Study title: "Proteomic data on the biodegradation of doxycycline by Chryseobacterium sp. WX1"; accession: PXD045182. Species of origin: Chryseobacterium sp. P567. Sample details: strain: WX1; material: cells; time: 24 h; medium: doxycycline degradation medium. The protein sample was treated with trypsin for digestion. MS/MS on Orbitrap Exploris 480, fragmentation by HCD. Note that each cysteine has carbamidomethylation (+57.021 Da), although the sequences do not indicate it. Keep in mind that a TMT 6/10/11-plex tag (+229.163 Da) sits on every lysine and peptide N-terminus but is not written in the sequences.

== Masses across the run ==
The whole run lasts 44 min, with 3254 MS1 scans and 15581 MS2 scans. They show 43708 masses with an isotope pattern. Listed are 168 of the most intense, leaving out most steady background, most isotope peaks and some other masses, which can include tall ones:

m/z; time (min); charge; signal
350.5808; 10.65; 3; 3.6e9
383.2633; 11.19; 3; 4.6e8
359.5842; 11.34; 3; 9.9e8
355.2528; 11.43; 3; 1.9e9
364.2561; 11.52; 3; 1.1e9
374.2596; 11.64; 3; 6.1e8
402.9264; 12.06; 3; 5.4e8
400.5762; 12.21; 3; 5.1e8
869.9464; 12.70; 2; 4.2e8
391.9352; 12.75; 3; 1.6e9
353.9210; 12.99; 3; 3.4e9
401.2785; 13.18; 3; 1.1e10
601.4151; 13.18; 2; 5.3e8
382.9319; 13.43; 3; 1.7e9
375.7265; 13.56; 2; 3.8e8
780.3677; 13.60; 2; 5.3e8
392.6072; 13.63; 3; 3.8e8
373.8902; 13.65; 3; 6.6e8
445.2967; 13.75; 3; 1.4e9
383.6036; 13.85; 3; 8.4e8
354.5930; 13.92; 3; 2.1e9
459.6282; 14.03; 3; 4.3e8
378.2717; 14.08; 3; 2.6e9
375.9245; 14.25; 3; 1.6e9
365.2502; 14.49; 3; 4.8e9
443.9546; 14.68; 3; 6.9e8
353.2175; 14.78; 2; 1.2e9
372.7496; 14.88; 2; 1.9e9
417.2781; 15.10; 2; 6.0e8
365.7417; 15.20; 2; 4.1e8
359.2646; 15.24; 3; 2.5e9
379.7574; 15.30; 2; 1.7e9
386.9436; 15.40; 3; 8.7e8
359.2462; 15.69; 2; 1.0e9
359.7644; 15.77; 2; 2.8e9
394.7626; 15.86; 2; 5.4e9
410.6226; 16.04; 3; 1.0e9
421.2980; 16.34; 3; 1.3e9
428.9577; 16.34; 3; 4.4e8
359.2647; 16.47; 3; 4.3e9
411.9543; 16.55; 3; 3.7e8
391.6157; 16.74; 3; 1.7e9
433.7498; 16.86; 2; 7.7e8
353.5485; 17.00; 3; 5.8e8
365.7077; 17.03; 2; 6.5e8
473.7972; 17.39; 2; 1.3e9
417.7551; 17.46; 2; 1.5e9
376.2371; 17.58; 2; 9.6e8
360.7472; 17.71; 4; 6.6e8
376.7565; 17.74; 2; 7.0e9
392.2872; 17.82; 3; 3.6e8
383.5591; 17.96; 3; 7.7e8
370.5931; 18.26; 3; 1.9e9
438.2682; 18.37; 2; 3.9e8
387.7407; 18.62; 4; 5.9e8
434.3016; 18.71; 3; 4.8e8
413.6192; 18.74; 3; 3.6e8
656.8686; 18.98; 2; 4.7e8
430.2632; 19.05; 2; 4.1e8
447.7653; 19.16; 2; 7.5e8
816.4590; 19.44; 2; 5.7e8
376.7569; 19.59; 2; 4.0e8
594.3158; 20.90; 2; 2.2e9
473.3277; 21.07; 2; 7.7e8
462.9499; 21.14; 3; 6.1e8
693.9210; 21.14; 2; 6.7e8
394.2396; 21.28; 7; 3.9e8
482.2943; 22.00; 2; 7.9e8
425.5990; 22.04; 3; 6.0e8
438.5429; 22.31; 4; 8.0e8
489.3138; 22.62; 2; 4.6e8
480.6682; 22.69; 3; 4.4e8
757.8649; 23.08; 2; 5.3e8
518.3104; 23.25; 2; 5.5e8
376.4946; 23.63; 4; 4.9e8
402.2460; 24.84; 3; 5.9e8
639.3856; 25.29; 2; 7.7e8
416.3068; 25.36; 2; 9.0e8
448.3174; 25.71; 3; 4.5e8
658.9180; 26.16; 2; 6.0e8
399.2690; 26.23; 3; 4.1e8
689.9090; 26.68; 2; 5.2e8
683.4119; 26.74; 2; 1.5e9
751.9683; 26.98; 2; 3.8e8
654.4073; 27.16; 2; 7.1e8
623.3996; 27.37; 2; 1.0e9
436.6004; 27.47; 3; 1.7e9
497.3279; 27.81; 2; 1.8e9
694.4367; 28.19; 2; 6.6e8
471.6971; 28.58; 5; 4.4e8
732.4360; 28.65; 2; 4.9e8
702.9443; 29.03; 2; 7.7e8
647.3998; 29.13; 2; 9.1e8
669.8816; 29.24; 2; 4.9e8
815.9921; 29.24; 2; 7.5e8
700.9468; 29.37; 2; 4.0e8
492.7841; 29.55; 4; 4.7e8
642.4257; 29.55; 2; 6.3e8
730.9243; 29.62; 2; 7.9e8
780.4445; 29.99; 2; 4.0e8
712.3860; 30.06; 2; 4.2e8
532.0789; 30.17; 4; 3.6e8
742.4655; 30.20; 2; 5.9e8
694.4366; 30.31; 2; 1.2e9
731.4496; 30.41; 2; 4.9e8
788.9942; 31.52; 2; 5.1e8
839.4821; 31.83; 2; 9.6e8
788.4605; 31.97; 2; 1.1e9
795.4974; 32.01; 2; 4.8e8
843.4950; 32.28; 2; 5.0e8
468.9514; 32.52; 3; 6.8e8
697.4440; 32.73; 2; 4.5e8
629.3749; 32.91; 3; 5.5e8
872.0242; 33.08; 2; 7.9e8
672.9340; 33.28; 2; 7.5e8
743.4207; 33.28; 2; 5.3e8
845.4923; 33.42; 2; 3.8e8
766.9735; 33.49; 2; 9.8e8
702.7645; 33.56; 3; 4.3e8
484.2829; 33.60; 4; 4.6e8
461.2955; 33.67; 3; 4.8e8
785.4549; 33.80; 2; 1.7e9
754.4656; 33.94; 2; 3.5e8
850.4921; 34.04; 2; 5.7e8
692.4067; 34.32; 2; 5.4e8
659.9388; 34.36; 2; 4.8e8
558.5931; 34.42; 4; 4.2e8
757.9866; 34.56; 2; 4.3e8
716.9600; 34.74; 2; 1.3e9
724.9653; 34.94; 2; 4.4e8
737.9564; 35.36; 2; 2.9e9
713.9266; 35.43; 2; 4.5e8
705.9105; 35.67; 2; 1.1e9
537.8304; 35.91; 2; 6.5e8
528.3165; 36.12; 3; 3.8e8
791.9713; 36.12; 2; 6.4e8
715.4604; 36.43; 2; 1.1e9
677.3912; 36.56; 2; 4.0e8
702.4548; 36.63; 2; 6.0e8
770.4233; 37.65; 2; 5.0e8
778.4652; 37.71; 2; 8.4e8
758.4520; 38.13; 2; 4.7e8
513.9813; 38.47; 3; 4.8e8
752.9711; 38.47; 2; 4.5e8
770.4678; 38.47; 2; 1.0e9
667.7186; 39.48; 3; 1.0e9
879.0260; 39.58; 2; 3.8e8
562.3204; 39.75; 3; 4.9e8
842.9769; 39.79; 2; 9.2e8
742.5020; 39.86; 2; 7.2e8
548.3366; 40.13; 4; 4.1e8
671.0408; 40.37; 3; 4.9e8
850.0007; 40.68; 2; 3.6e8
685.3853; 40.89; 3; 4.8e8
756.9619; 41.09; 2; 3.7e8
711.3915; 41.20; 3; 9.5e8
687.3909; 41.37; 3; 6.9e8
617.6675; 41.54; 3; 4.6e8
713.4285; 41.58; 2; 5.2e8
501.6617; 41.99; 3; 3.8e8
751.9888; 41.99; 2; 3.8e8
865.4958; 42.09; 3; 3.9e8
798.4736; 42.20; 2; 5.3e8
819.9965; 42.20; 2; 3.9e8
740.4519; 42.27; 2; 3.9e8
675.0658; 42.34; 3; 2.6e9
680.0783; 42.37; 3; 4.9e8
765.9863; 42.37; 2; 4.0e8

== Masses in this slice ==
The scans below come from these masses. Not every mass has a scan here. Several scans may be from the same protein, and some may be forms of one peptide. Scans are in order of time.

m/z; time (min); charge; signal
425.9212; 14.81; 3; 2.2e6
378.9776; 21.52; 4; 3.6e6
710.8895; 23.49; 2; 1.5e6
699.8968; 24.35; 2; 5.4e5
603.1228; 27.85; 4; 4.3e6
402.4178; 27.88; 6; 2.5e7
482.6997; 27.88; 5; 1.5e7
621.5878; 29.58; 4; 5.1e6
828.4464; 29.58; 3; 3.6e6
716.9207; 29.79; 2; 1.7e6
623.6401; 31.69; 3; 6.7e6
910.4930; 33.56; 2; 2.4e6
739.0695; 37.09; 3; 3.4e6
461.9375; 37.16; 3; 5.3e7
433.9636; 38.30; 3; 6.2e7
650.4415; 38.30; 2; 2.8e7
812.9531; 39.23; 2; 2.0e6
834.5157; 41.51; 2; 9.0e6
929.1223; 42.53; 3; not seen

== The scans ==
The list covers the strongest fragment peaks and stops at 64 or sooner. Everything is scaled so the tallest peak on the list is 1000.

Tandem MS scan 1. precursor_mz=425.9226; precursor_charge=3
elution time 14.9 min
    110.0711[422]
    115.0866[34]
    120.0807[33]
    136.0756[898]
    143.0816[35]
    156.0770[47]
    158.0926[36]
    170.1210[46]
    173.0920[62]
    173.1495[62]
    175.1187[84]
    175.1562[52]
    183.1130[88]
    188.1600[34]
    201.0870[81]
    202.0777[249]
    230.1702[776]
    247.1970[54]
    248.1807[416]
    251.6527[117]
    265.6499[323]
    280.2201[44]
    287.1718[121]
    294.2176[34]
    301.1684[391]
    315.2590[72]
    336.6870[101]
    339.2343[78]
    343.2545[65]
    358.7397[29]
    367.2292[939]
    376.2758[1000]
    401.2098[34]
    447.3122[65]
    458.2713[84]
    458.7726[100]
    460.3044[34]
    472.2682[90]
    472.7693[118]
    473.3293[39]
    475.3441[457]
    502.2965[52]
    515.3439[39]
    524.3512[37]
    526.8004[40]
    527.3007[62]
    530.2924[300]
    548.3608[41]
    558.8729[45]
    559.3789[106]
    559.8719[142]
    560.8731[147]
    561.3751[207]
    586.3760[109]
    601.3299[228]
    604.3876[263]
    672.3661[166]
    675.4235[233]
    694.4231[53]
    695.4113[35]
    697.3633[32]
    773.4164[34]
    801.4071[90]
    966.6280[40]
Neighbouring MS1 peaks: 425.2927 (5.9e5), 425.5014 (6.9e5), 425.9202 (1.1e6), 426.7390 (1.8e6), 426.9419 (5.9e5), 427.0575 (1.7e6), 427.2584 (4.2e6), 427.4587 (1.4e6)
Peak labels:
- 376.2758: y1 +K
- 475.3441: y2 +V
- 604.3876: y3 +E
- 675.4235: y4 +A
- 367.2292: b1 +H
- 530.2924: b2 +Y
- 265.6499: b2++
- 601.3299: b3 +A
- 301.1684: b3++
- 672.3661: b4 +A
- 336.6870: b4++
- 801.4071: b5 +E
- 401.2098: b5++
- 586.3760: y3-H2O
- 339.2343: a1
- 502.2965: a2
- 773.4164: a5
- 115.0866: int. AA-CO
- 143.0816: int. AA
- 173.0920: int. AE-CO
- 201.0870: int. AE
- 110.0711: immonium H
- 136.0756: immonium Y
- 230.1702: intact tag
Peptide call: HYAAEVK (prob. 0.90)
From: histidine kinase (EU348_07435, A0A411DKY7, Chryseobacterium indologenes)

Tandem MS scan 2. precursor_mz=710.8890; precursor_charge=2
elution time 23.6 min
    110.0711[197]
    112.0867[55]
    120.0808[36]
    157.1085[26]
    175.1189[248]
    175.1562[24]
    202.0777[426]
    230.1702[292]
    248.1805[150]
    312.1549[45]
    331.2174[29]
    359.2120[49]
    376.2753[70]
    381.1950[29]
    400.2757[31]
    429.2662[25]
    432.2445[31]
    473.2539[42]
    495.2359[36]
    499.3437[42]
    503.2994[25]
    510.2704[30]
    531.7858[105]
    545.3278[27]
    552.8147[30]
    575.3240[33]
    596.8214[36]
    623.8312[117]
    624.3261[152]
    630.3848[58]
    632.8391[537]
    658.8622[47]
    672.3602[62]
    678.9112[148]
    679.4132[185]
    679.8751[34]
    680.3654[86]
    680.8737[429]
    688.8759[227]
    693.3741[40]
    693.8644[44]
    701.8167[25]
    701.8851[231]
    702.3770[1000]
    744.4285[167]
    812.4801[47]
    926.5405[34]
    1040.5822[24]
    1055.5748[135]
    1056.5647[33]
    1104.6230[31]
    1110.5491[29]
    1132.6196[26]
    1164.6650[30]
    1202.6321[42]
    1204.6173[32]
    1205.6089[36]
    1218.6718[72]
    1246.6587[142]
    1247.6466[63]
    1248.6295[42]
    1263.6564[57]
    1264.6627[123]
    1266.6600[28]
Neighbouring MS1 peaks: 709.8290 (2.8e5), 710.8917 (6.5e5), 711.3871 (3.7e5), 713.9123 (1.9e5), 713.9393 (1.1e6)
Peak labels:
- 175.1189: y1 +R
- 503.2994: y4 +TIN
- 926.5405: y8
- 1040.5822: y9 +N
- 381.1950: b1 +E(na)
- 495.2359: b2 +N
- 1132.6196: b8
- 1246.6587: b9 +N
- 157.1085: y1-H2O
- 1104.6230: a8
- 1218.6718: a9
- 701.8851: parent-H2O++
- 702.3770: parent-NH3++
- 112.0867: immonium R-NH3
- 230.1702: intact tag
Peptide call: ENPNVLTINR plus a sodium ion in place of a proton (+21.982 Da), site not determined (prob. 0.30); none of these (prob. 0.70)
From: Beta sliding clamp (dnaN, A0A1Z3W2L5, Chryseobacterium indologenes), if the peptide is right

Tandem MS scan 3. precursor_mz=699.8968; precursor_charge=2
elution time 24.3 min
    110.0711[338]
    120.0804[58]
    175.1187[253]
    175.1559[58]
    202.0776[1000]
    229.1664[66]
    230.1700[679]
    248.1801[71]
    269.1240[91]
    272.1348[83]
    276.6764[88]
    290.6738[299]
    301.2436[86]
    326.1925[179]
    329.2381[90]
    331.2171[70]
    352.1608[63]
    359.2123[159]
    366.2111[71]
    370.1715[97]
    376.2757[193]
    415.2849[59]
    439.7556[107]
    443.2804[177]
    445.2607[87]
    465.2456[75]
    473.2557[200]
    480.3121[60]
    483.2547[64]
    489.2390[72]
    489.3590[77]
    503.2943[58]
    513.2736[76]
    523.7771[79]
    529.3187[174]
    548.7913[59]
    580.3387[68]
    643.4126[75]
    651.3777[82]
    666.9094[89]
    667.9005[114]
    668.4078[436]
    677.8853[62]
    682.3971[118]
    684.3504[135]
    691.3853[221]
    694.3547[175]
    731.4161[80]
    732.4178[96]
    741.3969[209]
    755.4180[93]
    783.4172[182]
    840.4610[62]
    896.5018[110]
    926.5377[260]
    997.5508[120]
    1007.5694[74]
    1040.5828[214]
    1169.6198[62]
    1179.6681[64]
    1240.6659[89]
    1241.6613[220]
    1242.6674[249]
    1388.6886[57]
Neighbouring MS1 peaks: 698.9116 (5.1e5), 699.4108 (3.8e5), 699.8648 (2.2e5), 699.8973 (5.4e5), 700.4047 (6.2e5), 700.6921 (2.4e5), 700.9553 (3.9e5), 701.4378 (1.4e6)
Peak labels:
- 175.1187: y1 +R
- 503.2943: y4 +TIN
- 926.5377: y8
- 1040.5828: y9 +N
- 359.2123: b1 +E
- 473.2557: b2 +N
- 684.3504: b4 +PN
- 783.4172: b5 +V
- 896.5018: b6 +L
- 997.5508: b7 +T
- 272.1348: y2-NH3
- 331.2171: a1
- 445.2607: a2
- 691.3853: parent-NH3++
- 230.1700: intact tag
Peptide call: ENPNVLTINR (prob. 0.99)
From: Beta sliding clamp (dnaN, A0A1Z3W2L5, Chryseobacterium indologenes)

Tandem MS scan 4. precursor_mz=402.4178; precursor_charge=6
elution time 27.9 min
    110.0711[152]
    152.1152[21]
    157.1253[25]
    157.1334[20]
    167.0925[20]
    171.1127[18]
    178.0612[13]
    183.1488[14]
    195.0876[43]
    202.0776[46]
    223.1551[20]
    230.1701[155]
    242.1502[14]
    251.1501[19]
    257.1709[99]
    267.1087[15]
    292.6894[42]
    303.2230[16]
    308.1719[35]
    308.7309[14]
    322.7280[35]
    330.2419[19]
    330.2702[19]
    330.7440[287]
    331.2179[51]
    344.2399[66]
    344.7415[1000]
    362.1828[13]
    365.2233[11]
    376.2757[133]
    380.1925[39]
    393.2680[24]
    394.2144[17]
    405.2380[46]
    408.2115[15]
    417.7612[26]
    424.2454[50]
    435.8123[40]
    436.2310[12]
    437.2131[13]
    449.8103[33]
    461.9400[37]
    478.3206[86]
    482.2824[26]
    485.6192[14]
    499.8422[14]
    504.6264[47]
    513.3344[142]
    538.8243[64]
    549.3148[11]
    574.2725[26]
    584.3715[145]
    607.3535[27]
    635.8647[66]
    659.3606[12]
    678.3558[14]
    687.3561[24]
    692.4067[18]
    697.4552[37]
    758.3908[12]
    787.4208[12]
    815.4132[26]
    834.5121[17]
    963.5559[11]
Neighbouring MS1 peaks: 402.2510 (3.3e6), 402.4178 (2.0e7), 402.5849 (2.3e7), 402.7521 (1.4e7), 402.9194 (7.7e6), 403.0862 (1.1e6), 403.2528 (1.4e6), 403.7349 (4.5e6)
Peak labels:
- 376.2757: y1 +K
- 513.3344: y2 +H
- 257.1709: y2++
- 584.3715: y3 +A
- 292.6894: y3++
- 697.4552: y4 +I
- 834.5121: y5 +H
- 417.7612: y5++
- 963.5559: y6 +E
- 482.2824: y6++
- 538.8243: y7++ +L
- 607.3535: y8++ +H
- 405.2380: y8+++
- 635.8647: y9++ +G
- 424.2454: y9+++
- 692.4067: y10++ +L
- 461.9400: y10+++
- 485.6192: y11+++ +A
- 504.6264: y12+++ +G
- 331.2179: b1 +T
- 344.7415: b2++ +K
- 393.2680: b3++ +P
- 449.8103: b4++ +L
- 478.3206: b5++ +G
- 303.2230: a1
- 167.0925: int. GH-CO
- 171.1127: int. LG
- 195.0876: int. GH
- 223.1551: int. HL-CO
- 242.1502: int. LGA
- 251.1501: int. HL
- 267.1087: int. EH
- 308.1719: int. LGH
- 362.1828: int. HLE-H2O
- 380.1925: int. HLE
- 437.2131: int. GHLE
- 110.0711: immonium H
- 230.1701: intact tag
Peptide call: TKPLGALGHLEHIAHK (prob. 0.99)
From: Nicotinate-nucleotide--dimethylbenzimidazole phosphoribosyltransferase (cobT, A0A411DQP3, Chryseobacterium indologenes)

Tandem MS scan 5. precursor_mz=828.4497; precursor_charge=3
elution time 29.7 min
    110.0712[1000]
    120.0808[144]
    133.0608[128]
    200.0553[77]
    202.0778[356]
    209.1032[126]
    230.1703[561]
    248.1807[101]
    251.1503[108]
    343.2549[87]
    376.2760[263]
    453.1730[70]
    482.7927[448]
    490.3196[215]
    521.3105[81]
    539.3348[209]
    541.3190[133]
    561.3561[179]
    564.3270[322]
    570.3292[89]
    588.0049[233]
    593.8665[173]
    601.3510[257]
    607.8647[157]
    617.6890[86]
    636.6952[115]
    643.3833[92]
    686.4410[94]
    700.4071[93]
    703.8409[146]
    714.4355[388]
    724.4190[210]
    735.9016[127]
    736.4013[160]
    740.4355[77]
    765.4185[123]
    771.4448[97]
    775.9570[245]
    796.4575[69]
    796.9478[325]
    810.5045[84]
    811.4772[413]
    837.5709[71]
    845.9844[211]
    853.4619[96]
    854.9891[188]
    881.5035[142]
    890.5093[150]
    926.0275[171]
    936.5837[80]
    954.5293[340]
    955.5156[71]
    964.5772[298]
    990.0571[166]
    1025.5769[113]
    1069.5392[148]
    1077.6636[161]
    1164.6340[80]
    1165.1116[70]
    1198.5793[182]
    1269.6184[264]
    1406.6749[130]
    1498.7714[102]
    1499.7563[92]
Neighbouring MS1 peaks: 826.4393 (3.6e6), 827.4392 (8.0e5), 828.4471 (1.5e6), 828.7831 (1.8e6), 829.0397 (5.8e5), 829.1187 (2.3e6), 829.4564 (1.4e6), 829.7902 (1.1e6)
Peak labels:
- 376.2760: y1 +K
- 490.3196: y2 +N
- 561.3561: y3 +A
- 724.4190: y4 +Y
- 853.4619: y5 +E
- 1069.5392: y7 +DT
- 1198.5793: y8 +E
- 1269.6184: y9 +A
- 1406.6749: y10 +H
- 703.8409: y10++
- 343.2549: b1 +L
- 601.3510: b4 +SGN
- 714.4355: b5 +I
- 964.5772: b7 +LH
- 482.7927: b7++
- 1077.6636: b8 +L
- 539.3348: b8++
- 607.8647: b9++ +H
- 643.3833: b10++ +A
- 765.4185: b12++ +ED
- 686.4410: a5
- 936.5837: a7
- 209.1032: int. HA
- 251.1503: int. LH
- 453.1730: int. HAED
- 110.0712: immonium H
- 230.1703: intact tag
Peptide call: LSGNILHLHAEDTEYANK (prob. 0.99)
From: Beta sliding clamp (dnaN, A0A1Z3W2L5, Chryseobacterium indologenes)

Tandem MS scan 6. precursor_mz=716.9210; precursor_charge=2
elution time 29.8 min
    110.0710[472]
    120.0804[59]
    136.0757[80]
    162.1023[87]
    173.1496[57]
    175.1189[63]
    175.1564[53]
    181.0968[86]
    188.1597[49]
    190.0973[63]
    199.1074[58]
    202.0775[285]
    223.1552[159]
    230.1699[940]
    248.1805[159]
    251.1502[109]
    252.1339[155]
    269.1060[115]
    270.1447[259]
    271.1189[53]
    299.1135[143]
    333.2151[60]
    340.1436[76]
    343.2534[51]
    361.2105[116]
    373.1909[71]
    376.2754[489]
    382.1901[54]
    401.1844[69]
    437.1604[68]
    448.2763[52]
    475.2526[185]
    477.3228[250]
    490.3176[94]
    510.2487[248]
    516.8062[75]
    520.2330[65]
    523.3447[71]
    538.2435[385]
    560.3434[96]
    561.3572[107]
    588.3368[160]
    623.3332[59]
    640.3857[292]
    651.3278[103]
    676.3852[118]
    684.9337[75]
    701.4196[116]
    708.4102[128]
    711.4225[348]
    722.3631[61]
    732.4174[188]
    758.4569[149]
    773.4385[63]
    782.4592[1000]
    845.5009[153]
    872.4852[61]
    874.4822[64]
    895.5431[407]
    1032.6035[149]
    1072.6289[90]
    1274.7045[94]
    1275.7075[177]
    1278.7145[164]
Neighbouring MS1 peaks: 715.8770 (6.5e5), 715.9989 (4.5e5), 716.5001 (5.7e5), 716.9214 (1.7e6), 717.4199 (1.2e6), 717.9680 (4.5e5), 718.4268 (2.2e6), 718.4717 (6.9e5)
Peak labels:
- 376.2754: y1 +K
- 490.3176: y2 +N
- 561.3572: y3 +A
- 732.4174: y5 +GN
- 845.5009: y6 +L
- 1072.6289: y8 +NI
- 361.2105: b1 +M
- 475.2526: b2 +N
- 588.3368: b3 +I
- 701.4196: b4 +L
- 872.4852: b6 +GN
- 333.2151: a1
- 560.3434: a3
- 708.4102: parent-NH3++
- 230.1699: intact tag
Peptide call: MNILGNANK (prob. 0.99)
From: histidine kinase (EU348_07435, A0A411DKY7, Chryseobacterium indologenes)

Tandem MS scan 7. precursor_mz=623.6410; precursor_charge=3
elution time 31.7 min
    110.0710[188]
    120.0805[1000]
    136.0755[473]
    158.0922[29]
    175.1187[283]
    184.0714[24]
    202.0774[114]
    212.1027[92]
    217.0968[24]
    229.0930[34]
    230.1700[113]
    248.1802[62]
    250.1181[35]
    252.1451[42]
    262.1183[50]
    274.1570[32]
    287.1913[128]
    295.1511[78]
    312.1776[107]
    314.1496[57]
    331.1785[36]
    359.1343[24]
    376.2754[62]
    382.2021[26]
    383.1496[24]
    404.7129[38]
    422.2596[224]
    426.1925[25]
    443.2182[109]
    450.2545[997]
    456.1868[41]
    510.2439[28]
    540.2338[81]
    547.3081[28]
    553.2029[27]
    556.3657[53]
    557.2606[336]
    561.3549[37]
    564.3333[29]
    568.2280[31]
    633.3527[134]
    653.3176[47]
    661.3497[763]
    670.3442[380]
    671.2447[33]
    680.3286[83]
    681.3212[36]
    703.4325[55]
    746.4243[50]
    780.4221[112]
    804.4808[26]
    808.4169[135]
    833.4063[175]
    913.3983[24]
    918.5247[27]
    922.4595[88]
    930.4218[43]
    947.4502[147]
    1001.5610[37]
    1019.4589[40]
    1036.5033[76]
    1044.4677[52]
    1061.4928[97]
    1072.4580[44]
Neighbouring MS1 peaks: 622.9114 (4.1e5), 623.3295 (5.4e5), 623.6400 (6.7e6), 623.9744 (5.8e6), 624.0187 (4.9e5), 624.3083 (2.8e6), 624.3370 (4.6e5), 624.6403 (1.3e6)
Peak labels:
- 175.1187: y1 +R
- 312.1776: y2 +H
- 443.2182: y3 +M
- 557.2606: y4 +N
- 670.3442: y5 +L
- 833.4063: y6 +Y
- 947.4502: y7 +N
- 1061.4928: y8 +N
- 287.1913: b1 +G
- 450.2545: b2 +Y
- 547.3081: b3 +P
- 661.3497: b4 +N
- 808.4169: b5 +F
- 922.4595: b6 +N
- 1036.5033: b7 +N
- 158.0922: y1-NH3
- 295.1511: y2-NH3
- 426.1925: y3-NH3
- 540.2338: y4-NH3
- 653.3176: y5-NH3
- 930.4218: y7-NH3
- 1044.4677: y8-NH3
- 422.2596: a2
- 633.3527: a4
- 780.4221: a5
- 212.1027: int. PN
- 229.0930: int. NN
- 262.1183: int. NF
- 383.1496: int. NMH
- 110.0710: immonium H
- 120.0805: immonium F
- 136.0755: immonium Y
- 230.1700: intact tag
Peptide call: GYPNFNNYLNMHR (prob. 0.99)
From: AraC family transcriptional regulator (EU348_21100, A0A411DT52, Chryseobacterium indologenes)

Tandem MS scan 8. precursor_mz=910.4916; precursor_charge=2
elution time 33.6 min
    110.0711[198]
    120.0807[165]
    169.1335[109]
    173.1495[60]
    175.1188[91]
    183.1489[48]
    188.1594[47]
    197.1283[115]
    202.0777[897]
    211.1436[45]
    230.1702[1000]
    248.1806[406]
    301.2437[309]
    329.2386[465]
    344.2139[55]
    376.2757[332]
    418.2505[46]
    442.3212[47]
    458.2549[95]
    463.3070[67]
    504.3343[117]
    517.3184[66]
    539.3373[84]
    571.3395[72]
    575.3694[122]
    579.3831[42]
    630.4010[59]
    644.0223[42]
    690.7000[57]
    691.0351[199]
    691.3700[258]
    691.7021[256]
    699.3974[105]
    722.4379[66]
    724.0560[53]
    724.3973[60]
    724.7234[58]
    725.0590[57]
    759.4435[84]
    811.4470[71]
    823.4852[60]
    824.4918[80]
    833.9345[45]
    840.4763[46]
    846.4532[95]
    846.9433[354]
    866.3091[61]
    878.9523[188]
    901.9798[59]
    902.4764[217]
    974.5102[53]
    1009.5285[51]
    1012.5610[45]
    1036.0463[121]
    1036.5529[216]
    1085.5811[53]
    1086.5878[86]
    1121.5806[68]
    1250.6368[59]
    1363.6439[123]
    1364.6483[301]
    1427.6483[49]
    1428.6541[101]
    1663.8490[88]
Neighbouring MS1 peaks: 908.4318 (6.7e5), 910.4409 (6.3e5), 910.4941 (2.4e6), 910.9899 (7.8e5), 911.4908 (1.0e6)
Peak labels:
- 376.2757: y1 +K
- 463.3070: y2 +S
- 811.4470: y5 +SNF
- 974.5102: y6 +Y
- 1121.5806: y7 +F
- 344.2139: b1 +N
- 458.2549: b2 +N
- 571.3395: b3 +L
- 699.3974: b4 +Q
- 1009.5285: b6 +FY
- 901.9798: parent-NH3++
- 120.0807: immonium F
- 230.1702: intact tag
Peptide call: NNLQFYSNFSK (prob. 0.55); NNIQFYSNFSK (prob. 0.30)
Leucine and isoleucine cannot be told apart here.
From: histidine kinase (EU348_07435, A0A411DKY7, Chryseobacterium indologenes)

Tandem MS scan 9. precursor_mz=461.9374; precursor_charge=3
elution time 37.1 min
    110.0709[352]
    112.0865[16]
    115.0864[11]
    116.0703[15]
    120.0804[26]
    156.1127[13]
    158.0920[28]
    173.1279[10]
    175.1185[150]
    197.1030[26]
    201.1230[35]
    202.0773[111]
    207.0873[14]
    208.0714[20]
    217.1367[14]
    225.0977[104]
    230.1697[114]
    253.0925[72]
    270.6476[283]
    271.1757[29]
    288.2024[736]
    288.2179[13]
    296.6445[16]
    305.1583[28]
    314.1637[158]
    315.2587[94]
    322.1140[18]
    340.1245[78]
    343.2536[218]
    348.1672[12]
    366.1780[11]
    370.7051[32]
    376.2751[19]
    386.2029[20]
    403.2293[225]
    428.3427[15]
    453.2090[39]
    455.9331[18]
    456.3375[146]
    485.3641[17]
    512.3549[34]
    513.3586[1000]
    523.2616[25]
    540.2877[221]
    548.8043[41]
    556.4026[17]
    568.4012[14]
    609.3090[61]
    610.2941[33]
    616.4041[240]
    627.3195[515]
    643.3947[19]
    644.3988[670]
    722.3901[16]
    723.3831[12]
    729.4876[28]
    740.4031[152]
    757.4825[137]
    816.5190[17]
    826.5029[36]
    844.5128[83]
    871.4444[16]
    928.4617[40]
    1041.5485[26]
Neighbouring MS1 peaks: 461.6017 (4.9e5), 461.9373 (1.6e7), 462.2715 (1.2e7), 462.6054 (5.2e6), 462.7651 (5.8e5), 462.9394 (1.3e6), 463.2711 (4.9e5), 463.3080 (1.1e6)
Peak labels:
- 175.1185: y1 +R
- 288.2024: y2 +L
- 403.2293: y3 +D
- 540.2877: y4 +H
- 270.6476: y4++
- 627.3195: y5 +S
- 314.1637: y5++
- 740.4031: y6 +L
- 370.7051: y6++
- 871.4444: y7 +M
- 928.4617: y8 +G
- 1041.5485: y9 +L
- 343.2536: b1 +I
- 456.3375: b2 +L
- 513.3586: b3 +G
- 644.3988: b4 +M
- 757.4825: b5 +L
- 844.5128: b6 +S
- 548.8043: b8++ +HD
- 158.0920: y1-NH3
- 271.1757: y2-NH3
- 386.2029: y3-NH3
- 523.2616: y4-NH3
- 609.3090: y5-H2O
- 610.2941: y5-NH3
- 305.1583: y5-H2O++
- 722.3901: y6-H2O
- 723.3831: y6-NH3
- 826.5029: b6-H2O
- 315.2587: a1
- 428.3427: a2
- 485.3641: a3
- 616.4041: a4
- 729.4876: a5
- 816.5190: a6
- 455.9331: parent-H2O+++
- 173.1279: int. LS-CO
- 197.1030: int. SH-CO
- 201.1230: int. LS
- 207.0873: int. SH-H2O
- 225.0977: int. SH
- 253.0925: int. HD
- 322.1140: int. SHD-H2O
- 340.1245: int. SHD
- 366.1780: int. HDL
- 453.2090: int. LSHD
- 110.0709: immonium H
- 112.0865: immonium R-NH3
- 230.1697: intact tag
Peptide call: ILGMLSHDLR (prob. 0.99)
From: histidine kinase (EU348_07435, A0A411DKY7, Chryseobacterium indologenes)

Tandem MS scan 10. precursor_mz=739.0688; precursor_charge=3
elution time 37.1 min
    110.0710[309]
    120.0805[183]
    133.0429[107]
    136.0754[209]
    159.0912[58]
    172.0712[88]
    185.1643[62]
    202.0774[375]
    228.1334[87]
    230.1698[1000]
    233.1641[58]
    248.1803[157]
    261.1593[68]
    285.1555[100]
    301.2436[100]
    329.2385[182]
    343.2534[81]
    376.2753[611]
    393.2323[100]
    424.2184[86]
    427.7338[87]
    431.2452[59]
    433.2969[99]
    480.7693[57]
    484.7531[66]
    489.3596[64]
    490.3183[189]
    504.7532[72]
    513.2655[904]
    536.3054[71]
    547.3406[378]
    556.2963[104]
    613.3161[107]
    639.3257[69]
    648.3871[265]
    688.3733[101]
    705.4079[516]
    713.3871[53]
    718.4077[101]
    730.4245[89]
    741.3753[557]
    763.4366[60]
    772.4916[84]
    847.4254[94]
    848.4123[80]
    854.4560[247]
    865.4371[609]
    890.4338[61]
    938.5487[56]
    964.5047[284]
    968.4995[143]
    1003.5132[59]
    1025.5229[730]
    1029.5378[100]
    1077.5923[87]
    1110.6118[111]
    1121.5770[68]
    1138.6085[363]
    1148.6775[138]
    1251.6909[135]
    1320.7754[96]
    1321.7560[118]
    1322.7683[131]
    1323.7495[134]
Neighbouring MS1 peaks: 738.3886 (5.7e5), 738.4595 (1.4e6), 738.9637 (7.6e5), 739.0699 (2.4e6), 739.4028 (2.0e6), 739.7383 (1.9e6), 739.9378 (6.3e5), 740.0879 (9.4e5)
Peak labels:
- 376.2753: y1 +K
- 490.3183: y2 +N
- 547.3406: y3 +G
- 648.3871: y4 +T
- 705.4079: y5 +G
- 865.4371: y6 +C
- 964.5047: y7 +V
- 1077.5923: y8 +L
- 393.2323: b1 +Y
- 556.2963: b2 +Y
- 613.3161: b3 +G
- 741.3753: b4 +Q
- 854.4560: b5 +L
- 968.4995: b6 +N
- 1025.5229: b7 +G
- 1138.6085: b8 +L
- 1251.6909: b9 +L
- 847.4254: y6-H2O
- 848.4123: y6-NH3
- 424.2184: y6-H2O++
- 1121.5770: b8-NH3
- 1110.6118: a8
- 172.0712: int. NG
- 228.1334: int. LN
- 285.1555: int. LNG
- 133.0429: immonium C(cam)
- 136.0754: immonium Y
- 230.1698: intact tag
Peptide call: YYGQLNGLLVCGTGNK (prob. 0.99)
From: NH(3)-dependent NAD(+) synthetase (nadE, A0A411DJC9, Chryseobacterium indologenes)

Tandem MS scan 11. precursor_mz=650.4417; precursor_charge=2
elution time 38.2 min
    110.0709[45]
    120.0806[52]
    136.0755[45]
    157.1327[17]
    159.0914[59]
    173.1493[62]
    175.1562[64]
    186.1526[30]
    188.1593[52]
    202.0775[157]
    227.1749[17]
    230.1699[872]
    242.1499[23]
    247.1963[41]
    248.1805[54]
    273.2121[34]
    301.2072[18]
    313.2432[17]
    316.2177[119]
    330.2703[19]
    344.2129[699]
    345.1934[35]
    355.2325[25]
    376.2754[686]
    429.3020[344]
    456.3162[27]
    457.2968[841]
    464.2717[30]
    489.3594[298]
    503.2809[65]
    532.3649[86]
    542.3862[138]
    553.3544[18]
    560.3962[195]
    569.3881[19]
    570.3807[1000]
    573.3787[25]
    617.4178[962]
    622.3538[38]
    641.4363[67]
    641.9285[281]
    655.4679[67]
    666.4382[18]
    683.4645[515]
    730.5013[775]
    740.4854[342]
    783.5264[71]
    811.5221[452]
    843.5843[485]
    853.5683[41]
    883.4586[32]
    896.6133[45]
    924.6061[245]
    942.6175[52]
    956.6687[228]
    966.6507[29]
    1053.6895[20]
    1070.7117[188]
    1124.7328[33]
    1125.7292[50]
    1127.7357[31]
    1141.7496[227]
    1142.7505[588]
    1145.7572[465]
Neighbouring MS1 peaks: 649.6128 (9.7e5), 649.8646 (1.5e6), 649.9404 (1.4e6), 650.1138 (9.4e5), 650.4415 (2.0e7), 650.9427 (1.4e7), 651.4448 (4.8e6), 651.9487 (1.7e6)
Peak labels:
- 376.2754: y1 +K
- 489.3594: y2 +I
- 560.3962: y3 +A
- 617.4178: y4 +G
- 730.5013: y5 +L
- 843.5843: y6 +L
- 956.6687: y7 +L
- 344.2129: b1 +N
- 457.2968: b2 +L
- 570.3807: b3 +L
- 683.4645: b4 +L
- 740.4854: b5 +G
- 811.5221: b6 +A
- 924.6061: b7 +I
- 553.3544: b3-NH3
- 666.4382: b4-NH3
- 316.2177: a1
- 429.3020: a2
- 542.3862: a3
- 655.4679: a4
- 783.5264: a6
- 896.6133: a7
- 641.4363: parent-H2O++
- 641.9285: parent-NH3++
- 227.1749: int. LL
- 242.1499: int. LGA
- 355.2325: int. LLGA
- 230.1699: intact tag
Peptide call: NLLLGAIK (prob. 0.99)
From: Beta sliding clamp (dnaN, A0A1Z3W2L5, Chryseobacterium indologenes)

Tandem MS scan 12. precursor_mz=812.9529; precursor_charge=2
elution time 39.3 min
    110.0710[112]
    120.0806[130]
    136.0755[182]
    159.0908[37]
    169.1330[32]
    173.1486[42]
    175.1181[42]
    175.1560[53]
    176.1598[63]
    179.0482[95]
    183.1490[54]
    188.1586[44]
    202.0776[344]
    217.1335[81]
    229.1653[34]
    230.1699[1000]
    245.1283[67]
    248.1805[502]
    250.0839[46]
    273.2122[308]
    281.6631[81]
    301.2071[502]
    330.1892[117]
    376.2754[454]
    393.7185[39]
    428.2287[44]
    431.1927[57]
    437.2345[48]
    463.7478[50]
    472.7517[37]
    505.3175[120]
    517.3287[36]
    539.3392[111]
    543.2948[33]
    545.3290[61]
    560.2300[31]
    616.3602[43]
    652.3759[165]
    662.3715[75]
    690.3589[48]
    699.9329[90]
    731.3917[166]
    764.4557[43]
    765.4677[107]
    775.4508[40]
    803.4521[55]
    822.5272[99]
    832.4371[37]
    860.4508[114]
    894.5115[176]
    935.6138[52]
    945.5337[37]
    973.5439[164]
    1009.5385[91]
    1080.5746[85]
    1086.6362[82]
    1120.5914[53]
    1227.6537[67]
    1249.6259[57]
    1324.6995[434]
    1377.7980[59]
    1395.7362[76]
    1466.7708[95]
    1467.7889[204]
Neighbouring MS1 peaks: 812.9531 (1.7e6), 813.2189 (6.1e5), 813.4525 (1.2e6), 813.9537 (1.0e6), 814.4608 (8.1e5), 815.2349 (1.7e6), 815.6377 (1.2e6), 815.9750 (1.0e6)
Peak labels: -
Peptide call: unassigned

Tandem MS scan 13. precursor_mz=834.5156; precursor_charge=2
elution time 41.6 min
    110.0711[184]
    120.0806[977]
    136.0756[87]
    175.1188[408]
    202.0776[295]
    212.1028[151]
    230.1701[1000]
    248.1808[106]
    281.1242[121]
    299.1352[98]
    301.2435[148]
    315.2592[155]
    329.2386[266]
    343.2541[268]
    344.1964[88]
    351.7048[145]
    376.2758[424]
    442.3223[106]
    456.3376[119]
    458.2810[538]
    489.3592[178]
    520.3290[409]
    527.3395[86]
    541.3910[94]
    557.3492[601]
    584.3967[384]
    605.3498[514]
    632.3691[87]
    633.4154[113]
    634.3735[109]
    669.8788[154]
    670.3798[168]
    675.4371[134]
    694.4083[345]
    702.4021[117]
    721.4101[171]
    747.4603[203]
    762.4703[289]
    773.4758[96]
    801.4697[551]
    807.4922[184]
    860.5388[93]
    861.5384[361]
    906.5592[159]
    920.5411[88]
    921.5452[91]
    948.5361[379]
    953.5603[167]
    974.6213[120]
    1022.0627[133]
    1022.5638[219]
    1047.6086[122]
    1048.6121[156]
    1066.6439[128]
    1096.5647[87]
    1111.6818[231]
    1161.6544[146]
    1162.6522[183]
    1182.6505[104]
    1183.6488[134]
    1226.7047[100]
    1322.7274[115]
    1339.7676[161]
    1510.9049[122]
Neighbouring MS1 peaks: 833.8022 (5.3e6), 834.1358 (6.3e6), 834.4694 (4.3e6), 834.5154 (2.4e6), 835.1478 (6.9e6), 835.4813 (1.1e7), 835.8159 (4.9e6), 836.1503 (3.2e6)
Peak labels:
- 376.2758: y1 +K
- 489.3592: y2 +L
- 675.4371: y3 +W
- 762.4703: y4 +S
- 861.5384: y5 +V
- 974.6213: y6 +I
- 1111.6818: y7 +H
- 1226.7047: y8 +D
- 329.2386: b1 +V
- 442.3223: b2 +I
- 557.3492: b3 +D
- 694.4083: b4 +H
- 807.4922: b5 +I
- 906.5592: b6 +V
- 605.3498: y8-NH3++
- 1161.6544: b8-H2O
- 301.2435: a1
- 110.0711: immonium H
- 230.1701: intact tag
- 1162.6522: b8-H2O 13C
Peptide call: VIDHIVSWLK (prob. 0.99)
From: NH(3)-dependent NAD(+) synthetase (nadE, A0A411DJC9, Chryseobacterium indologenes)

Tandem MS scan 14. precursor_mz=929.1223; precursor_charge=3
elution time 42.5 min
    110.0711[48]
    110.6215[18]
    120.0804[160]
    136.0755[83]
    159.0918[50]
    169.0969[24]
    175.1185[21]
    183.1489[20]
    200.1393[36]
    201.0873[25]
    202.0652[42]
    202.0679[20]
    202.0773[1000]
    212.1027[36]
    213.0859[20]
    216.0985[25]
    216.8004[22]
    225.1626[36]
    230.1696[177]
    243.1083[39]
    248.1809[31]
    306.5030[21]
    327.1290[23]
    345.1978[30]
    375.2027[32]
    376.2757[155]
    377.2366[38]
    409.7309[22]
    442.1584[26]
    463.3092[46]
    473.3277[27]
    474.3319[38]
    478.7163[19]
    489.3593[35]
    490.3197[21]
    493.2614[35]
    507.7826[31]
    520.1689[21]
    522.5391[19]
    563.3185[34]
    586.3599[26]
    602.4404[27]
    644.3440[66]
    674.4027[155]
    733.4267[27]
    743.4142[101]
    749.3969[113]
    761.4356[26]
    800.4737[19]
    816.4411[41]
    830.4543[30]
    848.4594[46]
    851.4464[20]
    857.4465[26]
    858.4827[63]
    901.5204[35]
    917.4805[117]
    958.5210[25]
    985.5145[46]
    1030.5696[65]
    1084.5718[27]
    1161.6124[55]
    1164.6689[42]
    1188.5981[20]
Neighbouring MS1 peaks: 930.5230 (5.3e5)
Peak labels:
- 376.2757: y1 +K
- 463.3092: y2 +S
- 674.4027: y4 +PN
- 761.4356: y5 +S
- 848.4594: y6 +S
- 377.2366: b1 +F
- 563.3185: b2 +W
- 749.3969: b3 +W
- 917.4805: b5 +PA
- 1030.5696: b6 +L
- 1161.6124: b7 +M
- 830.4543: y6-H2O
- 327.1290: int. PND
- 442.1584: int. PNDD
- 120.0804: immonium F
- 159.0918: immonium W
- 230.1696: intact tag
Peptide call: FWWPALMMFGPNDDSSPNSK (prob. 0.99)
From: 1,2-phenylacetyl-CoA epoxidase subunit A (EU348_20025, A0A411DSI6, Chryseobacterium indologenes)

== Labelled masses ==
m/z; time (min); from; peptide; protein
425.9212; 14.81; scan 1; HYAAEVK; histidine kinase (A0A411DKY7)
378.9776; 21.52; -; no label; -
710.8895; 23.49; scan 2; ENPNVLTINR + a sodium ion in place of a proton (+21.982 Da) (site open) (only a guess); dnaN, if the peptide is right
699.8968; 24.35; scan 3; ENPNVLTINR; dnaN
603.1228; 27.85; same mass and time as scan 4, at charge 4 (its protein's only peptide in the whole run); TKPLGALGHLEHIAHK; cobT (rests on one peptide)
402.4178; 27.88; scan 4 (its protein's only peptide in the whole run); TKPLGALGHLEHIAHK; cobT (rests on one peptide)
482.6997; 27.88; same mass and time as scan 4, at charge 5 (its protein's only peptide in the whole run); TKPLGALGHLEHIAHK; cobT (rests on one peptide)
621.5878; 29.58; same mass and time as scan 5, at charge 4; LSGNILHLHAEDTEYANK; dnaN
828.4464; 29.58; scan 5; LSGNILHLHAEDTEYANK; dnaN
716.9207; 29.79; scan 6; MNILGNANK; histidine kinase (A0A411DKY7)
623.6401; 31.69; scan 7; GYPNFNNYLNMHR; AraC family transcriptional regulator (A0A411DT52)
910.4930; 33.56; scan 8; NNLQFYSNFSK (I or L uncertain); histidine kinase (A0A411DKY7)
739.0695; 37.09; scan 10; YYGQLNGLLVCGTGNK; nadE
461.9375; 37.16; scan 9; ILGMLSHDLR; histidine kinase (A0A411DKY7)
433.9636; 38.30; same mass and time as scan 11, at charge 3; NLLLGAIK; dnaN
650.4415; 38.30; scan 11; NLLLGAIK; dnaN
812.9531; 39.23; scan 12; no label; -
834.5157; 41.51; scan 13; VIDHIVSWLK; nadE
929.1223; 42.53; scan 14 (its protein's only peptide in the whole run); FWWPALMMFGPNDDSSPNSK; 1,2-phenylacetyl-CoA epoxidase subunit A (A0A411DSI6) (rests on one peptide)

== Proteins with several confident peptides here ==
- Scans 1, 6, 8 and 9: 4 peptides of histidine kinase (EU348_07435, A0A411DKY7, Chryseobacterium indologenes). These scans cover residues 229-235, 247-257, 344-353 and 462-470 of its 577 residues.
- Scans 3, 5 and 11: 3 peptides of Beta sliding clamp (dnaN, A0A1Z3W2L5, Chryseobacterium indologenes). These scans cover residues 255-272 and 289-306 of its 376 residues. Scan 2 may belong here too.
- Scans 10 and 13: 2 peptides of NH(3)-dependent NAD(+) synthetase (nadE, A0A411DJC9, Chryseobacterium indologenes). These scans cover residues 6-15 and 127-142 of its 263 residues.